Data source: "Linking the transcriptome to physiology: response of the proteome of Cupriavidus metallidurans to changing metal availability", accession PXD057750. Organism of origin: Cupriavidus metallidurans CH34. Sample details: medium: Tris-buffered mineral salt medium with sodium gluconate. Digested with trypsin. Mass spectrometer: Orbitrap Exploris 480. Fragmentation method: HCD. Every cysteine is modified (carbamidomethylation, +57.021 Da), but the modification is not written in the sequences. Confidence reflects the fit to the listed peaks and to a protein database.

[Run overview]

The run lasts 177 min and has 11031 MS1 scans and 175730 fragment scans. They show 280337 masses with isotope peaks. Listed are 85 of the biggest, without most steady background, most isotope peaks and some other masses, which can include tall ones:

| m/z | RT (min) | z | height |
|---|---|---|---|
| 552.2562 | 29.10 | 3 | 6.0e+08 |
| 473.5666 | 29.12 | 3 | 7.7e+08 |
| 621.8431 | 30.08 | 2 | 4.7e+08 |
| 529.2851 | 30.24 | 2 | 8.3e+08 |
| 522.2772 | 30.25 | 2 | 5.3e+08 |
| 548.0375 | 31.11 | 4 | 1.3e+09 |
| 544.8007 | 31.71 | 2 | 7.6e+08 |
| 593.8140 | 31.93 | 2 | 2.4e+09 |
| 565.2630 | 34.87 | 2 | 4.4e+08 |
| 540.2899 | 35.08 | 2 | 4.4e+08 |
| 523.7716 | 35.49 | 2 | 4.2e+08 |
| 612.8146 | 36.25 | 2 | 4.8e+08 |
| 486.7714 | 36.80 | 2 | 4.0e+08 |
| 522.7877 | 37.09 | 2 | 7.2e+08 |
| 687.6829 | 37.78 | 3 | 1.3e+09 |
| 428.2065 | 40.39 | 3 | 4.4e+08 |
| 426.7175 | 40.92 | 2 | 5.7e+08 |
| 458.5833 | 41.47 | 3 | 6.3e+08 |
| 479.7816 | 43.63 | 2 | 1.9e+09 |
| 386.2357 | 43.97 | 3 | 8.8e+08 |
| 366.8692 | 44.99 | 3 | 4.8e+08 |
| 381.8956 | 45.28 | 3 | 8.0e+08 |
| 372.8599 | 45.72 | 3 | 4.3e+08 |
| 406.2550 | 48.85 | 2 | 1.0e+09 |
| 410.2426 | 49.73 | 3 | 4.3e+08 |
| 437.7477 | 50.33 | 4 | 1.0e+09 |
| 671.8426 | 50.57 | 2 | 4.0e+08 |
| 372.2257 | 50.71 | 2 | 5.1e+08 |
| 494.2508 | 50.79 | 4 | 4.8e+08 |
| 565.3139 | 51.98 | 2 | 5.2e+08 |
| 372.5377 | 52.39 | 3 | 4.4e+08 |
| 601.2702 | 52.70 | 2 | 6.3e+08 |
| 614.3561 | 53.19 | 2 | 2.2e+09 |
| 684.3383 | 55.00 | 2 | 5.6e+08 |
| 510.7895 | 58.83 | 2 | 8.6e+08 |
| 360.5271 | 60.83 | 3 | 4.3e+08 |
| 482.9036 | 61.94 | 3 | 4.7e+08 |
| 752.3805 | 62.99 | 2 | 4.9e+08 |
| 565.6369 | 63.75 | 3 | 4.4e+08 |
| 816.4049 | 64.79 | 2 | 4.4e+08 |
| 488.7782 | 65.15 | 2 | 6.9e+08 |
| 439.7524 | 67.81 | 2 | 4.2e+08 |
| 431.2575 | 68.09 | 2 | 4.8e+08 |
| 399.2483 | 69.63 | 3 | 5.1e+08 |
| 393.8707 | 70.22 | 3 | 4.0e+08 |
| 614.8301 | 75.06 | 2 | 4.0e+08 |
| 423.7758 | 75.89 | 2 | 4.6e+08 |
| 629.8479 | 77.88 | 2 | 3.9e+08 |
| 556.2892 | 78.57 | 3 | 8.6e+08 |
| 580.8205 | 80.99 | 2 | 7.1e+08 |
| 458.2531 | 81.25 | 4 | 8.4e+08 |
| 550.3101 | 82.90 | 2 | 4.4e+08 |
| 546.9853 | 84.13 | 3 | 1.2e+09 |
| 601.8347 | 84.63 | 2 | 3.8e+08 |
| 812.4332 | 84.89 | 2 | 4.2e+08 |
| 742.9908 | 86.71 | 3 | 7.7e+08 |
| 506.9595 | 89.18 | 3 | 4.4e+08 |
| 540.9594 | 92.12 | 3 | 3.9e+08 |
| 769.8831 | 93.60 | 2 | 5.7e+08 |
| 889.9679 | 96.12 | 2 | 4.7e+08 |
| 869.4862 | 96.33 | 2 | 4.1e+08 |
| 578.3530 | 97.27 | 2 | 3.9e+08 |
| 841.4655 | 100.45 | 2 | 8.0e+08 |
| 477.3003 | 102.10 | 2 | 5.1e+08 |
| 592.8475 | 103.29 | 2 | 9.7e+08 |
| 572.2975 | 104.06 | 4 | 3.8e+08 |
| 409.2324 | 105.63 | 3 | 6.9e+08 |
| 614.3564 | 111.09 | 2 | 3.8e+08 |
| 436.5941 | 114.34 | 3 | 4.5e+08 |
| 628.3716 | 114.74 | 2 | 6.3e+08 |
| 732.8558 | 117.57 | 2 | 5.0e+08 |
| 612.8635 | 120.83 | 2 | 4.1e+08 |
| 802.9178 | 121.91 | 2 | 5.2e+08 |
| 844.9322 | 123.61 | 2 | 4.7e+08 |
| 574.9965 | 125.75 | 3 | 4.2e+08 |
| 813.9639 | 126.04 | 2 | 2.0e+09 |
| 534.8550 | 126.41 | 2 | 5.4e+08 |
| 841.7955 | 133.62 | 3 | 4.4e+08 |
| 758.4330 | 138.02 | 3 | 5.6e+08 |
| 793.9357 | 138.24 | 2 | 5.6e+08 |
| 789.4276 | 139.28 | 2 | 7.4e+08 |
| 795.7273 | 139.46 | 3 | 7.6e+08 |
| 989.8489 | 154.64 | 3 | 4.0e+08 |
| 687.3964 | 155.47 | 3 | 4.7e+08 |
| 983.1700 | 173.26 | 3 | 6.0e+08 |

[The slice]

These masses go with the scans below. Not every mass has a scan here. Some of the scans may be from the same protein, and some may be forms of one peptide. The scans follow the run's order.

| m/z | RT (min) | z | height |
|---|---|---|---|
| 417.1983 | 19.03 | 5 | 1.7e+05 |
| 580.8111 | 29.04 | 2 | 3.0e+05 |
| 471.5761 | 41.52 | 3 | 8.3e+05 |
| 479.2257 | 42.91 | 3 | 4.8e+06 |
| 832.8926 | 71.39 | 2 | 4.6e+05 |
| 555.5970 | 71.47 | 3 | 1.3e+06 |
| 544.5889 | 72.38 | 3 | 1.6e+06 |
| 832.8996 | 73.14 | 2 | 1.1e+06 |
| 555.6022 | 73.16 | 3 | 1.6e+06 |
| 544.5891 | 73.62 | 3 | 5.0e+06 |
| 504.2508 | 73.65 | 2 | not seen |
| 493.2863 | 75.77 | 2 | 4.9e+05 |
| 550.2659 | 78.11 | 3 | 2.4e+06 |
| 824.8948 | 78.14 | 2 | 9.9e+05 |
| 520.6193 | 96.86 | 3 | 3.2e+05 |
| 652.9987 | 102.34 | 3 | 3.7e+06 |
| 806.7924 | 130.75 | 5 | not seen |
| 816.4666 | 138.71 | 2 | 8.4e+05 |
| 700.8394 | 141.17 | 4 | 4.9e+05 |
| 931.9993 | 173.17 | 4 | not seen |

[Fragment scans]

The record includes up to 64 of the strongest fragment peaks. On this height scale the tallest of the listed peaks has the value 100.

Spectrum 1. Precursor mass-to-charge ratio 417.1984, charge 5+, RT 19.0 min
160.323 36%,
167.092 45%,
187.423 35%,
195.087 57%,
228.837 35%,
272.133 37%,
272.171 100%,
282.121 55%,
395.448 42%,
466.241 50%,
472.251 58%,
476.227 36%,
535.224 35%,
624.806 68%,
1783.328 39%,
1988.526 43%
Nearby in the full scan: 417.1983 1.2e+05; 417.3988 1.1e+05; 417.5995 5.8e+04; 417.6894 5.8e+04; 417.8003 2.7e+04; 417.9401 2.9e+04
Candidate peptides:
1. SGHFVEVDRHDGHHAEPR: possible
From: Sulfatase (yidJ, Q1LME5), if the peptide is right
Marked peaks:
160.323 36% = n/a,
167.092 45% = n/a,
187.423 35% = n/a,
195.087 57% = n/a,
228.837 35% = n/a,
272.133 37% = n/a,
272.171 100% = y2,
282.121 55% = b3,
395.448 42% = n/a,
466.241 50% = n/a,
472.251 58% = y4,
476.227 36% = n/a,
535.224 35% = n/a,
624.806 68% = n/a,
1783.328 39% = n/a,
1988.526 43% = n/a

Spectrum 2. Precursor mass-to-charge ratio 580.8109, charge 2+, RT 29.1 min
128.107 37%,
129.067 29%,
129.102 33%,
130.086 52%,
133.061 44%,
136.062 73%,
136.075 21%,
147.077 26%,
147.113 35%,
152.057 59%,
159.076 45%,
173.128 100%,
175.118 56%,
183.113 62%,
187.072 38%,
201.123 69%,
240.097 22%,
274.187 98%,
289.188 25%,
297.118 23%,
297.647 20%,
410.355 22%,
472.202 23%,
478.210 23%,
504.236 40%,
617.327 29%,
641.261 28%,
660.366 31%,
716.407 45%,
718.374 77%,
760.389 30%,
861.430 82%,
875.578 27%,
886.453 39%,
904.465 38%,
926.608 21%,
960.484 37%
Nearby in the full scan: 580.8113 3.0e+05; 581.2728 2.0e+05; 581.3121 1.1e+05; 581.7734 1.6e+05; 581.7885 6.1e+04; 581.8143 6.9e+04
Candidate peptides:
1. VTVTNEEVAAK: probable
From: Sulfatase (yidJ, Q1LME5)
Marked peaks:
128.107 37% = n/a,
129.067 29% = n/a,
129.102 33% = y1-H2O,
130.086 52% = y1-NH3,
133.061 44% = n/a,
136.062 73% = n/a,
136.075 21% = n/a,
147.077 26% = n/a,
147.113 35% = y1,
152.057 59% = n/a,
159.076 45% = n/a,
173.128 100% = a2,
175.118 56% = n/a,
183.113 62% = b2-H2O,
187.072 38% = n/a,
201.123 69% = b2,
240.097 22% = n/a,
274.187 98% = n/a,
289.188 25% = y3,
297.118 23% = n/a,
297.647 20% = n/a,
410.355 22% = n/a,
472.202 23% = NEEV internal,
478.210 23% = n/a,
504.236 40% = n/a,
617.327 29% = n/a,
641.261 28% = n/a,
660.366 31% = n/a,
716.407 45% = n/a,
718.374 77% = n/a,
760.389 30% = y7,
861.430 82% = y8,
875.578 27% = n/a,
886.453 39% = n/a,
904.465 38% = n/a,
926.608 21% = n/a,
960.484 37% = n/a

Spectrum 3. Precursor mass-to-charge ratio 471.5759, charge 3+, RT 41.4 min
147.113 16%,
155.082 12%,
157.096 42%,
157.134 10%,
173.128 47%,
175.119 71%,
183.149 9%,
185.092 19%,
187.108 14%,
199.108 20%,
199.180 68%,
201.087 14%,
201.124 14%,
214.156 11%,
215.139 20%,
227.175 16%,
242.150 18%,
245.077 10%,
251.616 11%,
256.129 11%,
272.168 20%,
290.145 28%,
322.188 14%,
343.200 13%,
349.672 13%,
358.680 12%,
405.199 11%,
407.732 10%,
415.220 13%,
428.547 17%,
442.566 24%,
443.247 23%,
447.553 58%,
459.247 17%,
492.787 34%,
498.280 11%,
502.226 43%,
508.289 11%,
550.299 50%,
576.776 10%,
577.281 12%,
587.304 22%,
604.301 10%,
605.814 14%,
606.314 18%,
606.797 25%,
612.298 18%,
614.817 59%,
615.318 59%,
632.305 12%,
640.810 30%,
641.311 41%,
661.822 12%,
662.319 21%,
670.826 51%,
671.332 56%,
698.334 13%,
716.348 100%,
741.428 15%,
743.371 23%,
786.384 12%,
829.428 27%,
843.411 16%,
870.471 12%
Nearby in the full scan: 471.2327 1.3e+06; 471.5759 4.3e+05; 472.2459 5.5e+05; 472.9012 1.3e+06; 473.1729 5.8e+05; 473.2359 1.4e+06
Candidate peptides:
1. SPEDVAAEVSRPR: confident
From: Flavoprotein oxidoreductase (Rmet_5009, Q1LDA5)
Marked peaks:
147.113 16% = n/a,
155.082 12% = n/a,
157.096 42% = a2,
157.134 10% = n/a,
173.128 47% = n/a,
175.119 71% = y1,
183.149 9% = n/a,
185.092 19% = b2,
187.108 14% = n/a,
199.108 20% = n/a,
199.180 68% = n/a,
201.087 14% = n/a,
201.124 14% = n/a,
214.156 11% = n/a,
215.139 20% = n/a,
227.175 16% = n/a,
242.150 18% = VAA internal,
245.077 10% = n/a,
251.616 11% = n/a,
256.129 11% = n/a,
272.168 20% = y2,
290.145 28% = n/a,
322.188 14% = n/a,
343.200 13% = n/a,
349.672 13% = n/a,
358.680 12% = n/a,
405.199 11% = n/a,
407.732 10% = y7++,
415.220 13% = n/a,
428.547 17% = n/a,
442.566 24% = y12+++,
443.247 23% = y8++,
447.553 58% = n/a,
459.247 17% = n/a,
492.787 34% = y9++,
498.280 11% = y4-NH3,
502.226 43% = n/a,
508.289 11% = n/a,
550.299 50% = y10++,
576.776 10% = n/a,
577.281 12% = n/a,
587.304 22% = n/a,
604.301 10% = n/a,
605.814 14% = y11-H2O++,
606.314 18% = y11-NH3++,
606.797 25% = n/a,
612.298 18% = n/a,
614.817 59% = y11++,
615.318 59% = y11++ M+1,
632.305 12% = n/a,
640.810 30% = n/a,
641.311 41% = n/a,
661.822 12% = n/a,
662.319 21% = n/a,
670.826 51% = n/a,
671.332 56% = n/a,
698.334 13% = n/a,
716.348 100% = n/a,
741.428 15% = n/a,
743.371 23% = n/a,
786.384 12% = n/a,
829.428 27% = n/a,
843.411 16% = n/a,
870.471 12% = n/a

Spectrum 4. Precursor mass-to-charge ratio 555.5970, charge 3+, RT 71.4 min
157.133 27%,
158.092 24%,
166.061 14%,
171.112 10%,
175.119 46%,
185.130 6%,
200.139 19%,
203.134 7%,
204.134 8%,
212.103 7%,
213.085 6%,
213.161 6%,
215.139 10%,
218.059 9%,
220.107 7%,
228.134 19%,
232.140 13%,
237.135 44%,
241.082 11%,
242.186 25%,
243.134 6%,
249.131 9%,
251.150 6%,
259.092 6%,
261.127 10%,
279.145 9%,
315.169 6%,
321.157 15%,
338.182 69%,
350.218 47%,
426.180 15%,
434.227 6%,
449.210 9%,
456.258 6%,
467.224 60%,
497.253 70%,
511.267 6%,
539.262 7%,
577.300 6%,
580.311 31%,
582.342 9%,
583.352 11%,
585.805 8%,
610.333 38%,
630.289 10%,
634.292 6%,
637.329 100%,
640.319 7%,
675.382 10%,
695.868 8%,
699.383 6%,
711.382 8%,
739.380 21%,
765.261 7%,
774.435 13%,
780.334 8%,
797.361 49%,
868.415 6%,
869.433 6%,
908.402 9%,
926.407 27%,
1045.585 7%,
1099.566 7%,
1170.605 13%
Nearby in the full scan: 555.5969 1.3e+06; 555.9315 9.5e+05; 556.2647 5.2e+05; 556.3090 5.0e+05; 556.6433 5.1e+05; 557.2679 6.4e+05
Candidate peptides:
1. VHIM[Oxidation]LEECGLEYR: confident
From: Glutathione S-transferase (gstI, Q1LPS3)
Marked peaks:
157.133 27% = n/a,
158.092 24% = y1-NH3,
166.061 14% = n/a,
171.112 10% = GL internal,
175.119 46% = y1,
185.130 6% = n/a,
200.139 19% = n/a,
203.134 7% = n/a,
204.134 8% = n/a,
212.103 7% = n/a,
213.085 6% = n/a,
213.161 6% = n/a,
215.139 10% = LE-CO internal,
218.059 9% = CG internal,
220.107 7% = n/a,
228.134 19% = n/a,
232.140 13% = n/a,
237.135 44% = b2,
241.082 11% = EE-H2O internal,
242.186 25% = n/a,
243.134 6% = LE internal,
249.131 9% = b4++,
251.150 6% = HI internal,
259.092 6% = EE internal,
261.127 10% = IM[Oxidation] internal,
279.145 9% = n/a,
315.169 6% = n/a,
321.157 15% = y2-NH3,
338.182 69% = y2,
350.218 47% = b3,
426.180 15% = n/a,
434.227 6% = n/a,
449.210 9% = y3-H2O,
456.258 6% = n/a,
467.224 60% = y3,
497.253 70% = b4,
511.267 6% = HIM[Oxidation]L internal,
539.262 7% = n/a,
577.300 6% = n/a,
580.311 31% = y4,
582.342 9% = a5,
583.352 11% = n/a,
585.805 8% = n/a,
610.333 38% = b5,
630.289 10% = n/a,
634.292 6% = n/a,
637.329 100% = y5,
640.319 7% = n/a,
675.382 10% = b6-CH4SO,
695.868 8% = n/a,
699.383 6% = n/a,
711.382 8% = a6,
739.380 21% = b6,
765.261 7% = n/a,
774.435 13% = n/a,
780.334 8% = y6-NH3,
797.361 49% = y6,
868.415 6% = b7,
869.433 6% = n/a,
908.402 9% = y7-H2O,
926.407 27% = y7,
1045.585 7% = n/a,
1099.566 7% = n/a,
1170.605 13% = n/a

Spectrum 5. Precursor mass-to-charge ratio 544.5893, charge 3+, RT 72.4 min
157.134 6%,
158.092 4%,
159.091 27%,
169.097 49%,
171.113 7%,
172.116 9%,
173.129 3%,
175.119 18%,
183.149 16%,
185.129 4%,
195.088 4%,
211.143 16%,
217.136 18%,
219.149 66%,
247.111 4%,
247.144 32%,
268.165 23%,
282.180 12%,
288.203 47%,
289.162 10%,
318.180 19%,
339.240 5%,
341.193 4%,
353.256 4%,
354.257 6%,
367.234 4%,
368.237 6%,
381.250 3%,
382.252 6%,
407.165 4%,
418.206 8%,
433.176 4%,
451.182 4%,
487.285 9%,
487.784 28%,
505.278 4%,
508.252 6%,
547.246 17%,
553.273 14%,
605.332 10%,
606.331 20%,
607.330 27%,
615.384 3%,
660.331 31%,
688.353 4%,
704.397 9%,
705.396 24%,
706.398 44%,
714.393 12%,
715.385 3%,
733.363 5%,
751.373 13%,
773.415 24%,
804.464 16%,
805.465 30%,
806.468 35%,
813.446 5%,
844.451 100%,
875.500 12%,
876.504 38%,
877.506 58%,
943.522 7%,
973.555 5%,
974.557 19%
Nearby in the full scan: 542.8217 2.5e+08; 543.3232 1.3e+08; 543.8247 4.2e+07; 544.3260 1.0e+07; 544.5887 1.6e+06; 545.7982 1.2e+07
Candidate peptides: no confident match

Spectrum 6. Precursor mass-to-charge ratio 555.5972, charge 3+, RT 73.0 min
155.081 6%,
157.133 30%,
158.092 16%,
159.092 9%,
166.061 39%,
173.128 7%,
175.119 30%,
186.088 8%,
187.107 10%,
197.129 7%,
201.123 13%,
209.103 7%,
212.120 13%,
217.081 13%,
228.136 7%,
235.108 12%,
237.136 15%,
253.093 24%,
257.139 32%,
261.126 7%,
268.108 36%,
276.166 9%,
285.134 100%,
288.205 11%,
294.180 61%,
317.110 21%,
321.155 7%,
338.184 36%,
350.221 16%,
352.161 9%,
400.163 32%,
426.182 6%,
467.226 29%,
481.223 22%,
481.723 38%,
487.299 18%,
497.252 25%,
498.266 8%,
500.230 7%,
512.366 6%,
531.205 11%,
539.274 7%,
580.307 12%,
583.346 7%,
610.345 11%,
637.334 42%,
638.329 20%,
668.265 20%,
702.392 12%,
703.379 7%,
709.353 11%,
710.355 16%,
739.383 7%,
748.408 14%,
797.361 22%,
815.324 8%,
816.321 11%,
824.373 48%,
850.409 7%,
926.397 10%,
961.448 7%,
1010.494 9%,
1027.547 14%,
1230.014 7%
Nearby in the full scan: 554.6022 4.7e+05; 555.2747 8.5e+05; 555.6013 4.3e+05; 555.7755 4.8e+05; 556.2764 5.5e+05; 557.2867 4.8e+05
The same precursor as scan 4, but 2 min later. Recurring here: that scan's b6, y1, y2, y3, y4, y5, y6 and y7.
Candidate peptides:
1. VHIM[Oxidation]LEECGLEYR: confident
From: Glutathione S-transferase (gstI, Q1LPS3)
Marked peaks:
155.081 6% = n/a,
157.133 30% = n/a,
158.092 16% = y1-NH3,
159.092 9% = n/a,
166.061 39% = n/a,
173.128 7% = n/a,
175.119 30% = y1,
186.088 8% = n/a,
187.107 10% = n/a,
197.129 7% = n/a,
201.123 13% = n/a,
209.103 7% = n/a,
212.120 13% = n/a,
217.081 13% = n/a,
228.136 7% = n/a,
235.108 12% = n/a,
237.136 15% = b2,
253.093 24% = n/a,
257.139 32% = n/a,
261.126 7% = n/a,
268.108 36% = n/a,
276.166 9% = n/a,
285.134 100% = n/a,
288.205 11% = n/a,
294.180 61% = n/a,
317.110 21% = n/a,
321.155 7% = y2-NH3,
338.184 36% = y2,
350.221 16% = b3,
352.161 9% = n/a,
400.163 32% = n/a,
426.182 6% = n/a,
467.226 29% = y3,
481.223 22% = n/a,
481.723 38% = n/a,
487.299 18% = n/a,
497.252 25% = b4,
498.266 8% = n/a,
500.230 7% = n/a,
512.366 6% = n/a,
531.205 11% = n/a,
539.274 7% = n/a,
580.307 12% = y4,
583.346 7% = n/a,
610.345 11% = b5,
637.334 42% = y5,
638.329 20% = n/a,
668.265 20% = n/a,
702.392 12% = n/a,
703.379 7% = n/a,
709.353 11% = n/a,
710.355 16% = n/a,
739.383 7% = b6,
748.408 14% = n/a,
797.361 22% = y6,
815.324 8% = n/a,
816.321 11% = n/a,
824.373 48% = n/a,
850.409 7% = b7-H2O,
926.397 10% = y7,
961.448 7% = n/a,
1010.494 9% = n/a,
1027.547 14% = n/a,
1230.014 7% = n/a

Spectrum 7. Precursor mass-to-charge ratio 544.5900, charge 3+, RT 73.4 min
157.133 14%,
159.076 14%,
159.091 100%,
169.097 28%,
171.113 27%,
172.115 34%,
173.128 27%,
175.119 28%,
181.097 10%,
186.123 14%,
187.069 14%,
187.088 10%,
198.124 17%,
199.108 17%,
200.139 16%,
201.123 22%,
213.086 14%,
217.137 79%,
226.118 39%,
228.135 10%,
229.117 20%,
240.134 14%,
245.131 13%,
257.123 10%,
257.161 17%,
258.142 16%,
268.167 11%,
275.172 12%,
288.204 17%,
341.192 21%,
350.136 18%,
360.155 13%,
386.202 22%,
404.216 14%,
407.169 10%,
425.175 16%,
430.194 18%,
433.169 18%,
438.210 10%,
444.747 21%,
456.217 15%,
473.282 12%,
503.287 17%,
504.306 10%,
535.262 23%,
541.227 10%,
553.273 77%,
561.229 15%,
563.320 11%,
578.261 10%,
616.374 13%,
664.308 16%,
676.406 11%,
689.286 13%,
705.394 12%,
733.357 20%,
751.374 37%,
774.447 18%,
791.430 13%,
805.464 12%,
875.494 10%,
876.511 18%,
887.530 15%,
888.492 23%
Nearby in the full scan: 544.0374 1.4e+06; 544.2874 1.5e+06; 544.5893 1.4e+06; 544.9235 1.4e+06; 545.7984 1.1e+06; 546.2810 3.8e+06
Candidate peptides:
1. MIDAYTWPTPN[Deamidated]GHK: likely
From: Glutathione S-transferase (gstI, Q1LPS3), if the peptide is right
Marked peaks:
157.133 14% = n/a,
159.076 14% = n/a,
159.091 100% = immonium W,
169.097 28% = n/a,
171.113 27% = n/a,
172.115 34% = n/a,
173.128 27% = n/a,
175.119 28% = n/a,
181.097 10% = n/a,
186.123 14% = n/a,
187.069 14% = n/a,
187.088 10% = n/a,
198.124 17% = n/a,
199.108 17% = n/a,
200.139 16% = n/a,
201.123 22% = n/a,
213.086 14% = n/a,
217.137 79% = a2,
226.118 39% = n/a,
228.135 10% = n/a,
229.117 20% = n/a,
240.134 14% = n/a,
245.131 13% = b2,
257.123 10% = n/a,
257.161 17% = n/a,
258.142 16% = n/a,
268.167 11% = n/a,
275.172 12% = n/a,
288.204 17% = n/a,
341.192 21% = y3,
350.136 18% = DAY internal,
360.155 13% = b3,
386.202 22% = n/a,
404.216 14% = n/a,
407.169 10% = PN[Deamidated]GH internal,
425.175 16% = n/a,
430.194 18% = n/a,
433.169 18% = n/a,
438.210 10% = y4-H2O,
444.747 21% = n/a,
456.217 15% = y4,
473.282 12% = n/a,
503.287 17% = n/a,
504.306 10% = n/a,
535.262 23% = n/a,
541.227 10% = n/a,
553.273 77% = y5,
561.229 15% = n/a,
563.320 11% = n/a,
578.261 10% = n/a,
616.374 13% = n/a,
664.308 16% = n/a,
676.406 11% = n/a,
689.286 13% = n/a,
705.394 12% = n/a,
733.357 20% = y7-H2O,
751.374 37% = y7,
774.447 18% = n/a,
791.430 13% = n/a,
805.464 12% = n/a,
875.494 10% = n/a,
876.511 18% = n/a,
887.530 15% = n/a,
888.492 23% = n/a

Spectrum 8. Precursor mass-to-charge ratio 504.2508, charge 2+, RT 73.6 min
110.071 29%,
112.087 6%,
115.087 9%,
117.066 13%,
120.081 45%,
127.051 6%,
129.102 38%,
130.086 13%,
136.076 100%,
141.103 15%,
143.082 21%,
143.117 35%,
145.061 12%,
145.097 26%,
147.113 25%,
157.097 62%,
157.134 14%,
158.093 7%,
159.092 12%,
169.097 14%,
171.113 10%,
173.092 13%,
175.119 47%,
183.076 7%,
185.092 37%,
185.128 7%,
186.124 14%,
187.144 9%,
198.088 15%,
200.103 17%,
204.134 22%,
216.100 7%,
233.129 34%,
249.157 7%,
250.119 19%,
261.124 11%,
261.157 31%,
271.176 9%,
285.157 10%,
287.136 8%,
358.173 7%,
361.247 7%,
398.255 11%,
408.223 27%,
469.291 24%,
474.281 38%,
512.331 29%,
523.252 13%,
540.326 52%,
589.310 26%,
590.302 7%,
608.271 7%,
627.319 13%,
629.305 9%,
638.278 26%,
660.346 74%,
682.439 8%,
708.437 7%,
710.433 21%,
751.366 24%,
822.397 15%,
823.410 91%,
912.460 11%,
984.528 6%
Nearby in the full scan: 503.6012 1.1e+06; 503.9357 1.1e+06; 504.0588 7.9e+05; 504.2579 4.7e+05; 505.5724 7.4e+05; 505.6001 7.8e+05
Candidate peptides:
1. SPYADWLR: confident
From: Sulfatase (yidJ, Q1LME5)
Marked peaks:
110.071 29% = n/a,
112.087 6% = immonium R-NH3,
115.087 9% = n/a,
117.066 13% = n/a,
120.081 45% = n/a,
127.051 6% = n/a,
129.102 38% = n/a,
130.086 13% = n/a,
136.076 100% = immonium Y,
141.103 15% = n/a,
143.082 21% = n/a,
143.117 35% = n/a,
145.061 12% = n/a,
145.097 26% = n/a,
147.113 25% = n/a,
157.097 62% = a2,
157.134 14% = n/a,
158.093 7% = y1-NH3,
159.092 12% = immonium W,
169.097 14% = n/a,
171.113 10% = n/a,
173.092 13% = n/a,
175.119 47% = y1,
183.076 7% = n/a,
185.092 37% = b2,
185.128 7% = n/a,
186.124 14% = n/a,
187.144 9% = n/a,
198.088 15% = n/a,
200.103 17% = n/a,
204.134 22% = n/a,
216.100 7% = n/a,
233.129 34% = n/a,
249.157 7% = n/a,
250.119 19% = n/a,
261.124 11% = n/a,
261.157 31% = n/a,
271.176 9% = y2-NH3,
285.157 10% = n/a,
287.136 8% = n/a,
358.173 7% = n/a,
361.247 7% = n/a,
398.255 11% = n/a,
408.223 27% = n/a,
469.291 24% = n/a,
474.281 38% = y3,
512.331 29% = n/a,
523.252 13% = n/a,
540.326 52% = n/a,
589.310 26% = y4,
590.302 7% = n/a,
608.271 7% = n/a,
627.319 13% = n/a,
629.305 9% = n/a,
638.278 26% = n/a,
660.346 74% = y5,
682.439 8% = n/a,
708.437 7% = n/a,
710.433 21% = n/a,
751.366 24% = n/a,
822.397 15% = n/a,
823.410 91% = y6,
912.460 11% = n/a,
984.528 6% = n/a
Probably mixed in: RGAIAALGINYGDLGHQTGK [z=4] - y1 147.113, y2 204.134, b5 469.291, b6 540.326, y6 627.319, b8 710.433

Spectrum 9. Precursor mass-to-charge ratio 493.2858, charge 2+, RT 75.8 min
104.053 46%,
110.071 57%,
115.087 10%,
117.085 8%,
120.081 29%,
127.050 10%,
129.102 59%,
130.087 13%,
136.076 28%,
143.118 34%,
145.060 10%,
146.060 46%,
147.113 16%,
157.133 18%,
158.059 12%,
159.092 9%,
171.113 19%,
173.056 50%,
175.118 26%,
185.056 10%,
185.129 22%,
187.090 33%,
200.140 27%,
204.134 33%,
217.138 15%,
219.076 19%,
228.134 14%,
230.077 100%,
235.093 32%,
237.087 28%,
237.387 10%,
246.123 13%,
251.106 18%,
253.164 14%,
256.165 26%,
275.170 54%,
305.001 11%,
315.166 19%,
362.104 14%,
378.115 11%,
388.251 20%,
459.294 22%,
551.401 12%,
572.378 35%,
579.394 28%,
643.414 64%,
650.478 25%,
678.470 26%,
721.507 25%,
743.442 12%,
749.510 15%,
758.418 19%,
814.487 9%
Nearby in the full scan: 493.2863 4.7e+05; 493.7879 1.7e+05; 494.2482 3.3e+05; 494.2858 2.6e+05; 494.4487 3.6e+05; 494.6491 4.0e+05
Candidate peptides:
1. DGGLALALAGK: confident
From: Sulfatase (yidJ, Q1LME5)
Marked peaks:
104.053 46% = n/a,
110.071 57% = n/a,
115.087 10% = n/a,
117.085 8% = n/a,
120.081 29% = n/a,
127.050 10% = n/a,
129.102 59% = y1-H2O,
130.087 13% = y1-NH3,
136.076 28% = n/a,
143.118 34% = n/a,
145.060 10% = a2,
146.060 46% = n/a,
147.113 16% = y1,
157.133 18% = n/a,
158.059 12% = n/a,
159.092 9% = n/a,
171.113 19% = n/a,
173.056 50% = b2,
175.118 26% = n/a,
185.056 10% = n/a,
185.129 22% = n/a,
187.090 33% = n/a,
200.140 27% = n/a,
204.134 33% = y2,
217.138 15% = n/a,
219.076 19% = n/a,
228.134 14% = GGL internal,
230.077 100% = b3,
235.093 32% = n/a,
237.087 28% = n/a,
237.387 10% = n/a,
246.123 13% = n/a,
251.106 18% = n/a,
253.164 14% = n/a,
256.165 26% = ALA internal,
275.170 54% = y3,
305.001 11% = n/a,
315.166 19% = n/a,
362.104 14% = n/a,
378.115 11% = n/a,
388.251 20% = y4,
459.294 22% = y5,
551.401 12% = n/a,
572.378 35% = y6,
579.394 28% = n/a,
643.414 64% = y7,
650.478 25% = n/a,
678.470 26% = n/a,
721.507 25% = n/a,
743.442 12% = n/a,
749.510 15% = n/a,
758.418 19% = n/a,
814.487 9% = n/a

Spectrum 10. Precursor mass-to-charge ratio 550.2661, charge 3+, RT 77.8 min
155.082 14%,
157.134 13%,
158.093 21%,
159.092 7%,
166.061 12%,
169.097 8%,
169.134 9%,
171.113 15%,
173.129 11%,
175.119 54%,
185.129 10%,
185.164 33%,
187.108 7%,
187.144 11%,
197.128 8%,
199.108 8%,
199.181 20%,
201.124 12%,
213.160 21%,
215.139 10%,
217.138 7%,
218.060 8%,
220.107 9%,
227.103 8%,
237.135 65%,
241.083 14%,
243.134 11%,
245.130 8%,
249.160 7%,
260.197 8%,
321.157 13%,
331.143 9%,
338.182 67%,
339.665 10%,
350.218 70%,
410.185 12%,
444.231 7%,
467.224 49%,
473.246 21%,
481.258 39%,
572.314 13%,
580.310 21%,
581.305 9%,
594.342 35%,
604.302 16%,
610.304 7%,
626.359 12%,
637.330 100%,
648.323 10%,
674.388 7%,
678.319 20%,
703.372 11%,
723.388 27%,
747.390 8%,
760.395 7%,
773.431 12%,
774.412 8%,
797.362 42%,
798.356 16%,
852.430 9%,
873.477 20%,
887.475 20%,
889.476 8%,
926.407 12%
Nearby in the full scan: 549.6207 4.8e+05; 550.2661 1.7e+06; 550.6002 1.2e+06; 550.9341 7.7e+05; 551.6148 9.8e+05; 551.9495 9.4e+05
Relative to scan 4, the neutral mass is about 15.99 Da lighter. Recurring here: scan 4's b3, y1, y2, y3, y4, y5, y6 and y7. Moved by the same mass: that scan's b4 to 481.258, b5 to 594.342, b6 to 723.388, b7 to 852.430.
Candidate peptides:
1. VHIMLEECGLEYR: confident
From: Glutathione S-transferase (gstI, Q1LPS3)
Marked peaks:
155.082 14% = n/a,
157.134 13% = n/a,
158.093 21% = y1-NH3,
159.092 7% = n/a,
166.061 12% = n/a,
169.097 8% = n/a,
169.134 9% = n/a,
171.113 15% = GL internal,
173.129 11% = n/a,
175.119 54% = y1,
185.129 10% = n/a,
185.164 33% = n/a,
187.108 7% = n/a,
187.144 11% = n/a,
197.128 8% = n/a,
199.108 8% = n/a,
199.181 20% = n/a,
201.124 12% = n/a,
213.160 21% = n/a,
215.139 10% = LE-CO internal,
217.138 7% = IM-CO internal,
218.060 8% = CG internal,
220.107 9% = n/a,
227.103 8% = n/a,
237.135 65% = b2,
241.083 14% = n/a,
243.134 11% = LE internal,
245.130 8% = IM internal,
249.160 7% = n/a,
260.197 8% = n/a,
321.157 13% = y2-NH3,
331.143 9% = CGL internal,
338.182 67% = y2,
339.665 10% = n/a,
350.218 70% = b3,
410.185 12% = n/a,
444.231 7% = n/a,
467.224 49% = y3,
473.246 21% = n/a,
481.258 39% = b4,
572.314 13% = n/a,
580.310 21% = y4,
581.305 9% = n/a,
594.342 35% = b5,
604.302 16% = n/a,
610.304 7% = n/a,
626.359 12% = n/a,
637.330 100% = y5,
648.323 10% = n/a,
674.388 7% = n/a,
678.319 20% = n/a,
703.372 11% = n/a,
723.388 27% = b6,
747.390 8% = n/a,
760.395 7% = n/a,
773.431 12% = n/a,
774.412 8% = n/a,
797.362 42% = y6,
798.356 16% = n/a,
852.430 9% = b7,
873.477 20% = n/a,
887.475 20% = n/a,
889.476 8% = n/a,
926.407 12% = y7

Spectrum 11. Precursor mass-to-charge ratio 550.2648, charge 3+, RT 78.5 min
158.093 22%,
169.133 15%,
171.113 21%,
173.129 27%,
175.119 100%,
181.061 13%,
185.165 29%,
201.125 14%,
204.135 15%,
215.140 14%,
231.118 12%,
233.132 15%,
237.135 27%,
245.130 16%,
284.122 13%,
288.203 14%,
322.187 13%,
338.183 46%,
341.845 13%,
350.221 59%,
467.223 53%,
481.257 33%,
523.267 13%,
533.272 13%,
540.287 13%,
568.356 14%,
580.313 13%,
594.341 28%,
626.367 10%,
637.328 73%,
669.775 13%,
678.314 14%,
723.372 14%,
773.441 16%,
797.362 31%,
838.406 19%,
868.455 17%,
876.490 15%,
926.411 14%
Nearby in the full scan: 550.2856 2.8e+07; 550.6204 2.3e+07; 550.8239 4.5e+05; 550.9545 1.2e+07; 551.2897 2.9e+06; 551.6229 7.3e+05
Same precursor as scan 10. Recurring here: scan 10's b6, y1, y2, y3, y4, y5, y6 and y7.
Candidate peptides:
1. VHIMLEECGLEYR: confident
From: Glutathione S-transferase (gstI, Q1LPS3)
Marked peaks:
158.093 22% = y1-NH3,
169.133 15% = n/a,
171.113 21% = GL internal,
173.129 27% = n/a,
175.119 100% = y1,
181.061 13% = n/a,
185.165 29% = n/a,
201.125 14% = n/a,
204.135 15% = n/a,
215.140 14% = n/a,
231.118 12% = n/a,
233.132 15% = n/a,
237.135 27% = b2,
245.130 16% = IM internal,
284.122 13% = n/a,
288.203 14% = n/a,
322.187 13% = n/a,
338.183 46% = y2,
341.845 13% = n/a,
350.221 59% = b3,
467.223 53% = y3,
481.257 33% = b4,
523.267 13% = n/a,
533.272 13% = n/a,
540.287 13% = n/a,
568.356 14% = n/a,
580.313 13% = y4,
594.341 28% = b5,
626.367 10% = n/a,
637.328 73% = y5,
669.775 13% = n/a,
678.314 14% = n/a,
723.372 14% = b6,
773.441 16% = n/a,
797.362 31% = y6,
838.406 19% = n/a,
868.455 17% = n/a,
876.490 15% = n/a,
926.411 14% = y7

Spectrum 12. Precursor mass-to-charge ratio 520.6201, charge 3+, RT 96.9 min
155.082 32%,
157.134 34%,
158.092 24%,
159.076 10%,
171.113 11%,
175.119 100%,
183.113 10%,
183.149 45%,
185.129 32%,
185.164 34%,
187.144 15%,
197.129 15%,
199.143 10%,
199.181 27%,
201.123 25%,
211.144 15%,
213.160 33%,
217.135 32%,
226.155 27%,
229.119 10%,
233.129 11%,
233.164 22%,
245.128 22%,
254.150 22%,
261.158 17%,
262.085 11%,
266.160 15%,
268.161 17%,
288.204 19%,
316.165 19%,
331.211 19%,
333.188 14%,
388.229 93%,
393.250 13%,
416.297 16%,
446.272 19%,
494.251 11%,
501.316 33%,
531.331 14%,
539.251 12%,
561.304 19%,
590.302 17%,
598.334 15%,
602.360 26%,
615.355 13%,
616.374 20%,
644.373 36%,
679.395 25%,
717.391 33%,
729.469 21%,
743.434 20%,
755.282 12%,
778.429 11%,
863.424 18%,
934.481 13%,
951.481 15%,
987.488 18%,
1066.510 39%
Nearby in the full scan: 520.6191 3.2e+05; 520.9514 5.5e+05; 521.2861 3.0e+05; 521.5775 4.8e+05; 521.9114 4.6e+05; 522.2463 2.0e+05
Candidate peptides:
1. IGPLLDSFDADKLR: confident
From: Flavoprotein oxidoreductase (Rmet_5009, Q1LDA5)
Marked peaks:
155.082 32% = n/a,
157.134 34% = n/a,
158.092 24% = y1-NH3,
159.076 10% = n/a,
171.113 11% = b2,
175.119 100% = y1,
183.113 10% = n/a,
183.149 45% = n/a,
185.129 32% = n/a,
185.164 34% = n/a,
187.144 15% = n/a,
197.129 15% = n/a,
199.143 10% = n/a,
199.181 27% = n/a,
201.123 25% = n/a,
211.144 15% = n/a,
213.160 33% = n/a,
217.135 32% = n/a,
226.155 27% = n/a,
229.119 10% = n/a,
233.129 11% = n/a,
233.164 22% = n/a,
245.128 22% = n/a,
254.150 22% = n/a,
261.158 17% = n/a,
262.085 11% = n/a,
266.160 15% = n/a,
268.161 17% = b3,
288.204 19% = y2,
316.165 19% = n/a,
331.211 19% = n/a,
333.188 14% = n/a,
388.229 93% = n/a,
393.250 13% = n/a,
416.297 16% = y3,
446.272 19% = n/a,
494.251 11% = n/a,
501.316 33% = n/a,
531.331 14% = y4,
539.251 12% = n/a,
561.304 19% = n/a,
590.302 17% = y10++,
598.334 15% = n/a,
602.360 26% = y5,
615.355 13% = n/a,
616.374 20% = n/a,
644.373 36% = n/a,
679.395 25% = n/a,
717.391 33% = y6,
729.469 21% = n/a,
743.434 20% = n/a,
755.282 12% = n/a,
778.429 11% = n/a,
863.424 18% = n/a,
934.481 13% = y8-NH3,
951.481 15% = y8,
987.488 18% = n/a,
1066.510 39% = y9

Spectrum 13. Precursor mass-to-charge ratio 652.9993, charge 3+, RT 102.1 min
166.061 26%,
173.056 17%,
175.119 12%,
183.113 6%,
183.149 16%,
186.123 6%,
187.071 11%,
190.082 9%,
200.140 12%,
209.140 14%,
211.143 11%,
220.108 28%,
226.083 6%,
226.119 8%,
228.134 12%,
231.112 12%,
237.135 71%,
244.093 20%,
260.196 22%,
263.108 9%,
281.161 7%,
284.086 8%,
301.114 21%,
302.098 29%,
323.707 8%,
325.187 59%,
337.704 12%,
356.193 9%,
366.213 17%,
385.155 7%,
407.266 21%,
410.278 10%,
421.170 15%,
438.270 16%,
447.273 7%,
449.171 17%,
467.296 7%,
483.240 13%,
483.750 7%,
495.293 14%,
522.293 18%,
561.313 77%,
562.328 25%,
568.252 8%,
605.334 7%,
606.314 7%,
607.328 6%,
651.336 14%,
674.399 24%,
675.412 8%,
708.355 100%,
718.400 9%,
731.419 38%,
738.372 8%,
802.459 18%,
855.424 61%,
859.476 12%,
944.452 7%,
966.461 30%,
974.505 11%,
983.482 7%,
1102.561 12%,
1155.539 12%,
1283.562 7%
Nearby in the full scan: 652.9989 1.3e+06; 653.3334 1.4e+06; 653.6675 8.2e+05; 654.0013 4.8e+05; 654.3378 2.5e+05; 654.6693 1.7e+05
Candidate peptides:
1. VHPINIGAGDQFGEDFLK: confident
From: Glutathione S-transferase (gstI, Q1LPS3)
Marked peaks:
166.061 26% = n/a,
173.056 17% = GD internal,
175.119 12% = n/a,
183.113 6% = n/a,
183.149 16% = PI-CO internal,
186.123 6% = n/a,
187.071 11% = GE internal,
190.082 9% = n/a,
200.140 12% = IN-CO internal,
209.140 14% = a2,
211.143 11% = PI internal,
220.108 28% = n/a,
226.083 6% = n/a,
226.119 8% = n/a,
228.134 12% = IN internal,
231.112 12% = n/a,
237.135 71% = b2,
244.093 20% = DQ internal,
260.196 22% = y2,
263.108 9% = n/a,
281.161 7% = b5++,
284.086 8% = GED-H2O internal,
301.114 21% = GDQ internal,
302.098 29% = GED internal,
323.707 8% = n/a,
325.187 59% = PIN internal,
337.704 12% = b6++,
356.193 9% = NIGA internal,
366.213 17% = b7++,
385.155 7% = n/a,
407.266 21% = y3,
410.278 10% = n/a,
421.170 15% = n/a,
438.270 16% = PINI internal,
447.273 7% = b4,
449.171 17% = n/a,
467.296 7% = n/a,
483.240 13% = y8-H2O++,
483.750 7% = n/a,
495.293 14% = PINIG internal,
522.293 18% = y4,
561.313 77% = b5,
562.328 25% = n/a,
568.252 8% = n/a,
605.334 7% = n/a,
606.314 7% = n/a,
607.328 6% = n/a,
651.336 14% = y5,
674.399 24% = b6,
675.412 8% = n/a,
708.355 100% = y6,
718.400 9% = n/a,
731.419 38% = b7,
738.372 8% = n/a,
802.459 18% = b8,
855.424 61% = y7,
859.476 12% = b9,
944.452 7% = n/a,
966.461 30% = y8-NH3,
974.505 11% = b10,
983.482 7% = y8,
1102.561 12% = b11,
1155.539 12% = y10,
1283.562 7% = n/a

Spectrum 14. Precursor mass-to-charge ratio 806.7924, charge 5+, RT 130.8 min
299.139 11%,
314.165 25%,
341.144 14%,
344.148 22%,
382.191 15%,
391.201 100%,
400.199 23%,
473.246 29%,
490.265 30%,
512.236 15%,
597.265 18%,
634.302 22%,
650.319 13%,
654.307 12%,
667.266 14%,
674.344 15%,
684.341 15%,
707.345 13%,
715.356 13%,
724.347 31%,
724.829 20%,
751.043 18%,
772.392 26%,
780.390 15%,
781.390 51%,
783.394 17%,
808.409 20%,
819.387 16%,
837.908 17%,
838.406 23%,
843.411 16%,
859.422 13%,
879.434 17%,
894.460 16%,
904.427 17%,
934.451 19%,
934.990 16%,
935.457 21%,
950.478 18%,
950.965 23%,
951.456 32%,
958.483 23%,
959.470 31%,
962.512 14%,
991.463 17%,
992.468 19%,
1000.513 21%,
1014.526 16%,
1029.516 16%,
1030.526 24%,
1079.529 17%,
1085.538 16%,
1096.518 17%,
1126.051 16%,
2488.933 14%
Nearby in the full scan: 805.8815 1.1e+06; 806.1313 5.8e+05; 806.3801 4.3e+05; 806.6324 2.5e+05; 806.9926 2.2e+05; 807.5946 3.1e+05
Candidate peptides:
1. YVHWQGFRPQLFDLLNDPNEIHDLGEDPGHESVR: probable
From: Sulfatase (yidJ, Q1LME5)
Marked peaks:
299.139 11% = n/a,
314.165 25% = y5++,
341.144 14% = PNE internal,
344.148 22% = n/a,
382.191 15% = b3-H2O,
391.201 100% = y7++,
400.199 23% = b3,
473.246 29% = n/a,
490.265 30% = y4,
512.236 15% = n/a,
597.265 18% = n/a,
634.302 22% = y17+++,
650.319 13% = b10++,
654.307 12% = n/a,
667.266 14% = n/a,
674.344 15% = n/a,
684.341 15% = y6,
707.345 13% = n/a,
715.356 13% = n/a,
724.347 31% = n/a,
724.829 20% = n/a,
751.043 18% = n/a,
772.392 26% = n/a,
780.390 15% = b12++,
781.390 51% = y7,
783.394 17% = n/a,
808.409 20% = n/a,
819.387 16% = n/a,
837.908 17% = b13++,
838.406 23% = b13++ M+1,
843.411 16% = n/a,
859.422 13% = n/a,
879.434 17% = n/a,
894.460 16% = b14++,
904.427 17% = n/a,
934.451 19% = n/a,
934.990 16% = n/a,
935.457 21% = n/a,
950.478 18% = n/a,
950.965 23% = n/a,
951.456 32% = n/a,
958.483 23% = n/a,
959.470 31% = n/a,
962.512 14% = n/a,
991.463 17% = n/a,
992.468 19% = n/a,
1000.513 21% = n/a,
1014.526 16% = n/a,
1029.516 16% = n/a,
1030.526 24% = n/a,
1079.529 17% = n/a,
1085.538 16% = n/a,
1096.518 17% = n/a,
1126.051 16% = n/a,
2488.933 14% = n/a

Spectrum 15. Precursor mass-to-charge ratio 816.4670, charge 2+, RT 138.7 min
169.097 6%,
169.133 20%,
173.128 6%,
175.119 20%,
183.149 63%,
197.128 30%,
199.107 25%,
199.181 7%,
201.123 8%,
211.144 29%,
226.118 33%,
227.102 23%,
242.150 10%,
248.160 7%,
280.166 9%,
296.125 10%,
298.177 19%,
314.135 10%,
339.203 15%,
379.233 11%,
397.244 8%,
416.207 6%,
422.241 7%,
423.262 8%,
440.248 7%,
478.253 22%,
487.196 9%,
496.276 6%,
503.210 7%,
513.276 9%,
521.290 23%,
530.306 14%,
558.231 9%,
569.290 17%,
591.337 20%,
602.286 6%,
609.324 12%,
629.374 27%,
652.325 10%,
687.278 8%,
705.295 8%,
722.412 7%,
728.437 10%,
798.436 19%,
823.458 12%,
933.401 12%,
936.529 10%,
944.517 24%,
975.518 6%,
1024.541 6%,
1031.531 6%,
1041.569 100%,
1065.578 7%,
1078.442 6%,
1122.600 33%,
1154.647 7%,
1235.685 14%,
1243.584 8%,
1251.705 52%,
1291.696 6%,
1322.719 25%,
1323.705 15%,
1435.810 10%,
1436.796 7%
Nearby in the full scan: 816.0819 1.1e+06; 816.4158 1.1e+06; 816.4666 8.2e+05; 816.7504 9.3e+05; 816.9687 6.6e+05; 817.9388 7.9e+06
Candidate peptides:
1. VPLSIGEITLGEYLK: confident
From: Sulfatase (yidJ, Q1LME5)
Marked peaks:
169.097 6% = n/a,
169.133 20% = a2,
173.128 6% = n/a,
175.119 20% = n/a,
183.149 63% = n/a,
197.128 30% = b2,
199.107 25% = n/a,
199.181 7% = n/a,
201.123 8% = n/a,
211.144 29% = n/a,
226.118 33% = n/a,
227.102 23% = n/a,
242.150 10% = n/a,
248.160 7% = n/a,
280.166 9% = PLS-H2O internal,
296.125 10% = n/a,
298.177 19% = PLS internal,
314.135 10% = n/a,
339.203 15% = n/a,
379.233 11% = b4-H2O,
397.244 8% = b4,
416.207 6% = n/a,
422.241 7% = n/a,
423.262 8% = y3,
440.248 7% = n/a,
478.253 22% = n/a,
487.196 9% = n/a,
496.276 6% = n/a,
503.210 7% = n/a,
513.276 9% = n/a,
521.290 23% = n/a,
530.306 14% = n/a,
558.231 9% = n/a,
569.290 17% = n/a,
591.337 20% = n/a,
602.286 6% = n/a,
609.324 12% = y5,
629.374 27% = n/a,
652.325 10% = n/a,
687.278 8% = n/a,
705.295 8% = n/a,
722.412 7% = y6,
728.437 10% = n/a,
798.436 19% = n/a,
823.458 12% = y7,
933.401 12% = n/a,
936.529 10% = y8,
944.517 24% = n/a,
975.518 6% = n/a,
1024.541 6% = n/a,
1031.531 6% = n/a,
1041.569 100% = n/a,
1065.578 7% = y9,
1078.442 6% = n/a,
1122.600 33% = y10,
1154.647 7% = n/a,
1235.685 14% = y11,
1243.584 8% = n/a,
1251.705 52% = n/a,
1291.696 6% = n/a,
1322.719 25% = y12,
1323.705 15% = n/a,
1435.810 10% = y13,
1436.796 7% = n/a
Probably mixed in: SGGTMAAELDYVPLPESVVNQIR [z=3] - y1 175.119, y4 530.306, y5 629.374, y6 728.437, b10 933.401, y8 944.517, y9 1041.569, y10 1154.647, y11 1251.705

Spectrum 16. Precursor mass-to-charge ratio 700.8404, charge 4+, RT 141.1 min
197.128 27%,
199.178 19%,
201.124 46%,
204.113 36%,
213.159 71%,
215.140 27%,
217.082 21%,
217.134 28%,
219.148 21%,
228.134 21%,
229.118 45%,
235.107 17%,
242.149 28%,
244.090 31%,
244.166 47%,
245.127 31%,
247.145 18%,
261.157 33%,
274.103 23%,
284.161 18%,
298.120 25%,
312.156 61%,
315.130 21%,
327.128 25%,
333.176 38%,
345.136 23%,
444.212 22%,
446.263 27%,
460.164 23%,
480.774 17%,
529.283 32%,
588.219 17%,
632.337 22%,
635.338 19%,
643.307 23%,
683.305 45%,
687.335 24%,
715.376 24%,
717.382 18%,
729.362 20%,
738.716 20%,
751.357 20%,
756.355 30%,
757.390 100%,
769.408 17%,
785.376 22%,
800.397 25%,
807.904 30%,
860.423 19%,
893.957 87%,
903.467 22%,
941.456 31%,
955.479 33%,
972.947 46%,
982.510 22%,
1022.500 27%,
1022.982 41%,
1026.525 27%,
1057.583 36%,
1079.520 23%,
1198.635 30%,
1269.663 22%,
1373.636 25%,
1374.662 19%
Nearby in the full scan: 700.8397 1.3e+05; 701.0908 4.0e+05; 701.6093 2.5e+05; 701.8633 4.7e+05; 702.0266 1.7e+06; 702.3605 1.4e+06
Candidate peptides:
1. WQDTLIVFTADHGDFLGDHWLGEK: probable
From: Sulfatase (yidJ, Q1LME5)
Marked peaks:
197.128 27% = n/a,
199.178 19% = n/a,
201.124 46% = n/a,
204.113 36% = n/a,
213.159 71% = n/a,
215.140 27% = n/a,
217.082 21% = n/a,
217.134 28% = n/a,
219.148 21% = n/a,
228.134 21% = n/a,
229.118 45% = n/a,
235.107 17% = n/a,
242.149 28% = n/a,
244.090 31% = n/a,
244.166 47% = n/a,
245.127 31% = n/a,
247.145 18% = n/a,
261.157 33% = n/a,
274.103 23% = n/a,
284.161 18% = n/a,
298.120 25% = b2-NH3,
312.156 61% = n/a,
315.130 21% = n/a,
327.128 25% = n/a,
333.176 38% = y3,
345.136 23% = n/a,
444.212 22% = n/a,
446.263 27% = y4,
460.164 23% = n/a,
480.774 17% = n/a,
529.283 32% = n/a,
588.219 17% = n/a,
632.337 22% = y5,
635.338 19% = n/a,
643.307 23% = n/a,
683.305 45% = n/a,
687.335 24% = y12++,
715.376 24% = n/a,
717.382 18% = n/a,
729.362 20% = n/a,
738.716 20% = n/a,
751.357 20% = n/a,
756.355 30% = n/a,
757.390 100% = b6,
769.408 17% = y6,
785.376 22% = n/a,
800.397 25% = n/a,
807.904 30% = n/a,
860.423 19% = n/a,
893.957 87% = n/a,
903.467 22% = n/a,
941.456 31% = y8,
955.479 33% = n/a,
972.947 46% = y17++,
982.510 22% = n/a,
1022.500 27% = y18++,
1022.982 41% = n/a,
1026.525 27% = n/a,
1057.583 36% = n/a,
1079.520 23% = n/a,
1198.635 30% = n/a,
1269.663 22% = n/a,
1373.636 25% = y12,
1374.662 19% = n/a

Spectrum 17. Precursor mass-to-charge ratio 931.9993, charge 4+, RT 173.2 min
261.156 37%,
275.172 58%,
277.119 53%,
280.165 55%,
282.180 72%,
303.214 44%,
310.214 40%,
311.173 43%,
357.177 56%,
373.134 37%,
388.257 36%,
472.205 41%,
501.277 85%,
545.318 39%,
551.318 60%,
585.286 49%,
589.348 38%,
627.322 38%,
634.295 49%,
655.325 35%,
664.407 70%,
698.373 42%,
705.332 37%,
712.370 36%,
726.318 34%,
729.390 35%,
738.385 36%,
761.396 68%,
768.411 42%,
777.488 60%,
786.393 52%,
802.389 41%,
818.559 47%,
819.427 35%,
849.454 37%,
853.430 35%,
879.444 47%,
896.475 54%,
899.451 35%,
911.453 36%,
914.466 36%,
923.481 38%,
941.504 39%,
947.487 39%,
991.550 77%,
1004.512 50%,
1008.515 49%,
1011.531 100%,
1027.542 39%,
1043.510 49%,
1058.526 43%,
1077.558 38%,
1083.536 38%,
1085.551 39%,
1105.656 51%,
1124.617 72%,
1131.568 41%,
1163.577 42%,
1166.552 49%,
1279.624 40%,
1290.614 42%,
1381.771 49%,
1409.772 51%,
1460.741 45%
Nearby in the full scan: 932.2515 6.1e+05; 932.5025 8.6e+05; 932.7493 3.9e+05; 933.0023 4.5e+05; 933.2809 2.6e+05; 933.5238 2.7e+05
Candidate peptides:
1. ISPNNKIPAIVDTDGPDGQPISLFESGAILLYLAGK at M+1: unlikely
2. ISPNN[Deamidated]KIPAIVDTDGPDGQPISLFESGAILLYLAGK: unlikely
3. ISPN[Deamidated]NKIPAIVDTDGPDGQPISLFESGAILLYLAGK: unlikely
4. ISPNNKIPAIVDTDGPDGQ[Deamidated]PISLFESGAILLYLAGK: unlikely
From: Glutathione S-transferase (gstI, Q1LPS3), if the peptide is right
Marked peaks, taking the likeliest candidate:
261.156 37% = n/a,
275.172 58% = y3,
277.119 53% = n/a,
280.165 55% = b3-H2O,
282.180 72% = n/a,
303.214 44% = n/a,
310.214 40% = n/a,
311.173 43% = n/a,
357.177 56% = n/a,
373.134 37% = n/a,
388.257 36% = y4,
472.205 41% = n/a,
501.277 85% = n/a,
545.318 39% = n/a,
551.318 60% = y5,
585.286 49% = n/a,
589.348 38% = n/a,
627.322 38% = n/a,
634.295 49% = n/a,
655.325 35% = n/a,
664.407 70% = y6,
698.373 42% = n/a,
705.332 37% = n/a,
712.370 36% = n/a,
726.318 34% = n/a,
729.390 35% = n/a,
738.385 36% = n/a,
761.396 68% = n/a,
768.411 42% = b15++,
777.488 60% = y7,
786.393 52% = n/a,
802.389 41% = n/a,
818.559 47% = n/a,
819.427 35% = n/a,
849.454 37% = n/a,
853.430 35% = n/a,
879.444 47% = n/a,
896.475 54% = n/a,
899.451 35% = n/a,
911.453 36% = n/a,
914.466 36% = n/a,
923.481 38% = n/a,
941.504 39% = n/a,
947.487 39% = n/a,
991.550 77% = n/a,
1004.512 50% = n/a,
1008.515 49% = n/a,
1011.531 100% = n/a,
1027.542 39% = n/a,
1043.510 49% = n/a,
1058.526 43% = n/a,
1077.558 38% = n/a,
1083.536 38% = n/a,
1085.551 39% = n/a,
1105.656 51% = y11,
1124.617 72% = n/a,
1131.568 41% = n/a,
1163.577 42% = b23-NH3++,
1166.552 49% = n/a,
1279.624 40% = n/a,
1290.614 42% = n/a,
1381.771 49% = y13,
1409.772 51% = n/a,
1460.741 45% = n/a

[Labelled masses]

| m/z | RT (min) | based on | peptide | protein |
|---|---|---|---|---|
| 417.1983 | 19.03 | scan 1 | SGHFVEVDRHDGHHAEPR (uncertain) | yidJ, if the peptide is right |
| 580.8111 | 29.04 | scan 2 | VTVTNEEVAAK | yidJ |
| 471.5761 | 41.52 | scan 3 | SPEDVAAEVSRPR | Flavoprotein oxidoreductase (Q1LDA5) |
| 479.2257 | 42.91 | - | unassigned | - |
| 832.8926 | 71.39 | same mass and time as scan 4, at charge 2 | VHIM[Oxidation]LEECGLEYR | gstI |
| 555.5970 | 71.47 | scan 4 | VHIM[Oxidation]LEECGLEYR | gstI |
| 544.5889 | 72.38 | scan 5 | unassigned | - |
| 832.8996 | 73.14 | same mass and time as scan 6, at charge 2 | VHIM[Oxidation]LEECGLEYR | gstI |
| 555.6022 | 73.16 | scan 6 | VHIM[Oxidation]LEECGLEYR | gstI |
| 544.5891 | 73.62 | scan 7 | MIDAYTWPTPN[Deamidated]GHK (uncertain) | gstI, if the peptide is right |
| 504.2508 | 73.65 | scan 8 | SPYADWLR | yidJ |
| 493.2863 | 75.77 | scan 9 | DGGLALALAGK | yidJ |
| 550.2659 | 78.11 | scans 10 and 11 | VHIMLEECGLEYR | gstI |
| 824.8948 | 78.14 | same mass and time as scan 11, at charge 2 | VHIMLEECGLEYR | gstI |
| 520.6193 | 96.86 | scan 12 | IGPLLDSFDADKLR | Flavoprotein oxidoreductase (Q1LDA5) |
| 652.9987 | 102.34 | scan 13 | VHPINIGAGDQFGEDFLK | gstI |
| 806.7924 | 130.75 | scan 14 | YVHWQGFRPQLFDLLNDPNEIHDLGEDPGHESVR | yidJ |
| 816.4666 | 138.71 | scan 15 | VPLSIGEITLGEYLK | yidJ |
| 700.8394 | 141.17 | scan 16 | WQDTLIVFTADHGDFLGDHWLGEK | yidJ |
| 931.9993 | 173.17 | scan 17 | ISPNNKIPAIVDTDGPDGQPISLFESGAILLYLAGK at M+1 (only a guess) | gstI, if the peptide is right |

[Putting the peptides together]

- Scans 2, 8, 9, 14, 15 and 16: 6 peptides of Sulfatase (yidJ, Q1LME5). These scans cover residues 75-100, 145-152, 311-334, 443-476 and 494-504 of its 518 residues. Scan 1 may belong here too.
- Scans 3 and 12: 2 peptides of Flavoprotein oxidoreductase (Rmet_5009, Q1LDA5). These scans cover residues 81-94 and 289-301 of its 421 residues.
- Scans 4, 6, 10, 11 and 13: 2 peptides of Glutathione S-transferase (gstI, Q1LPS3). These scans cover residues 15-45 of its 230 residues. Scans 7 and 17 may belong here too.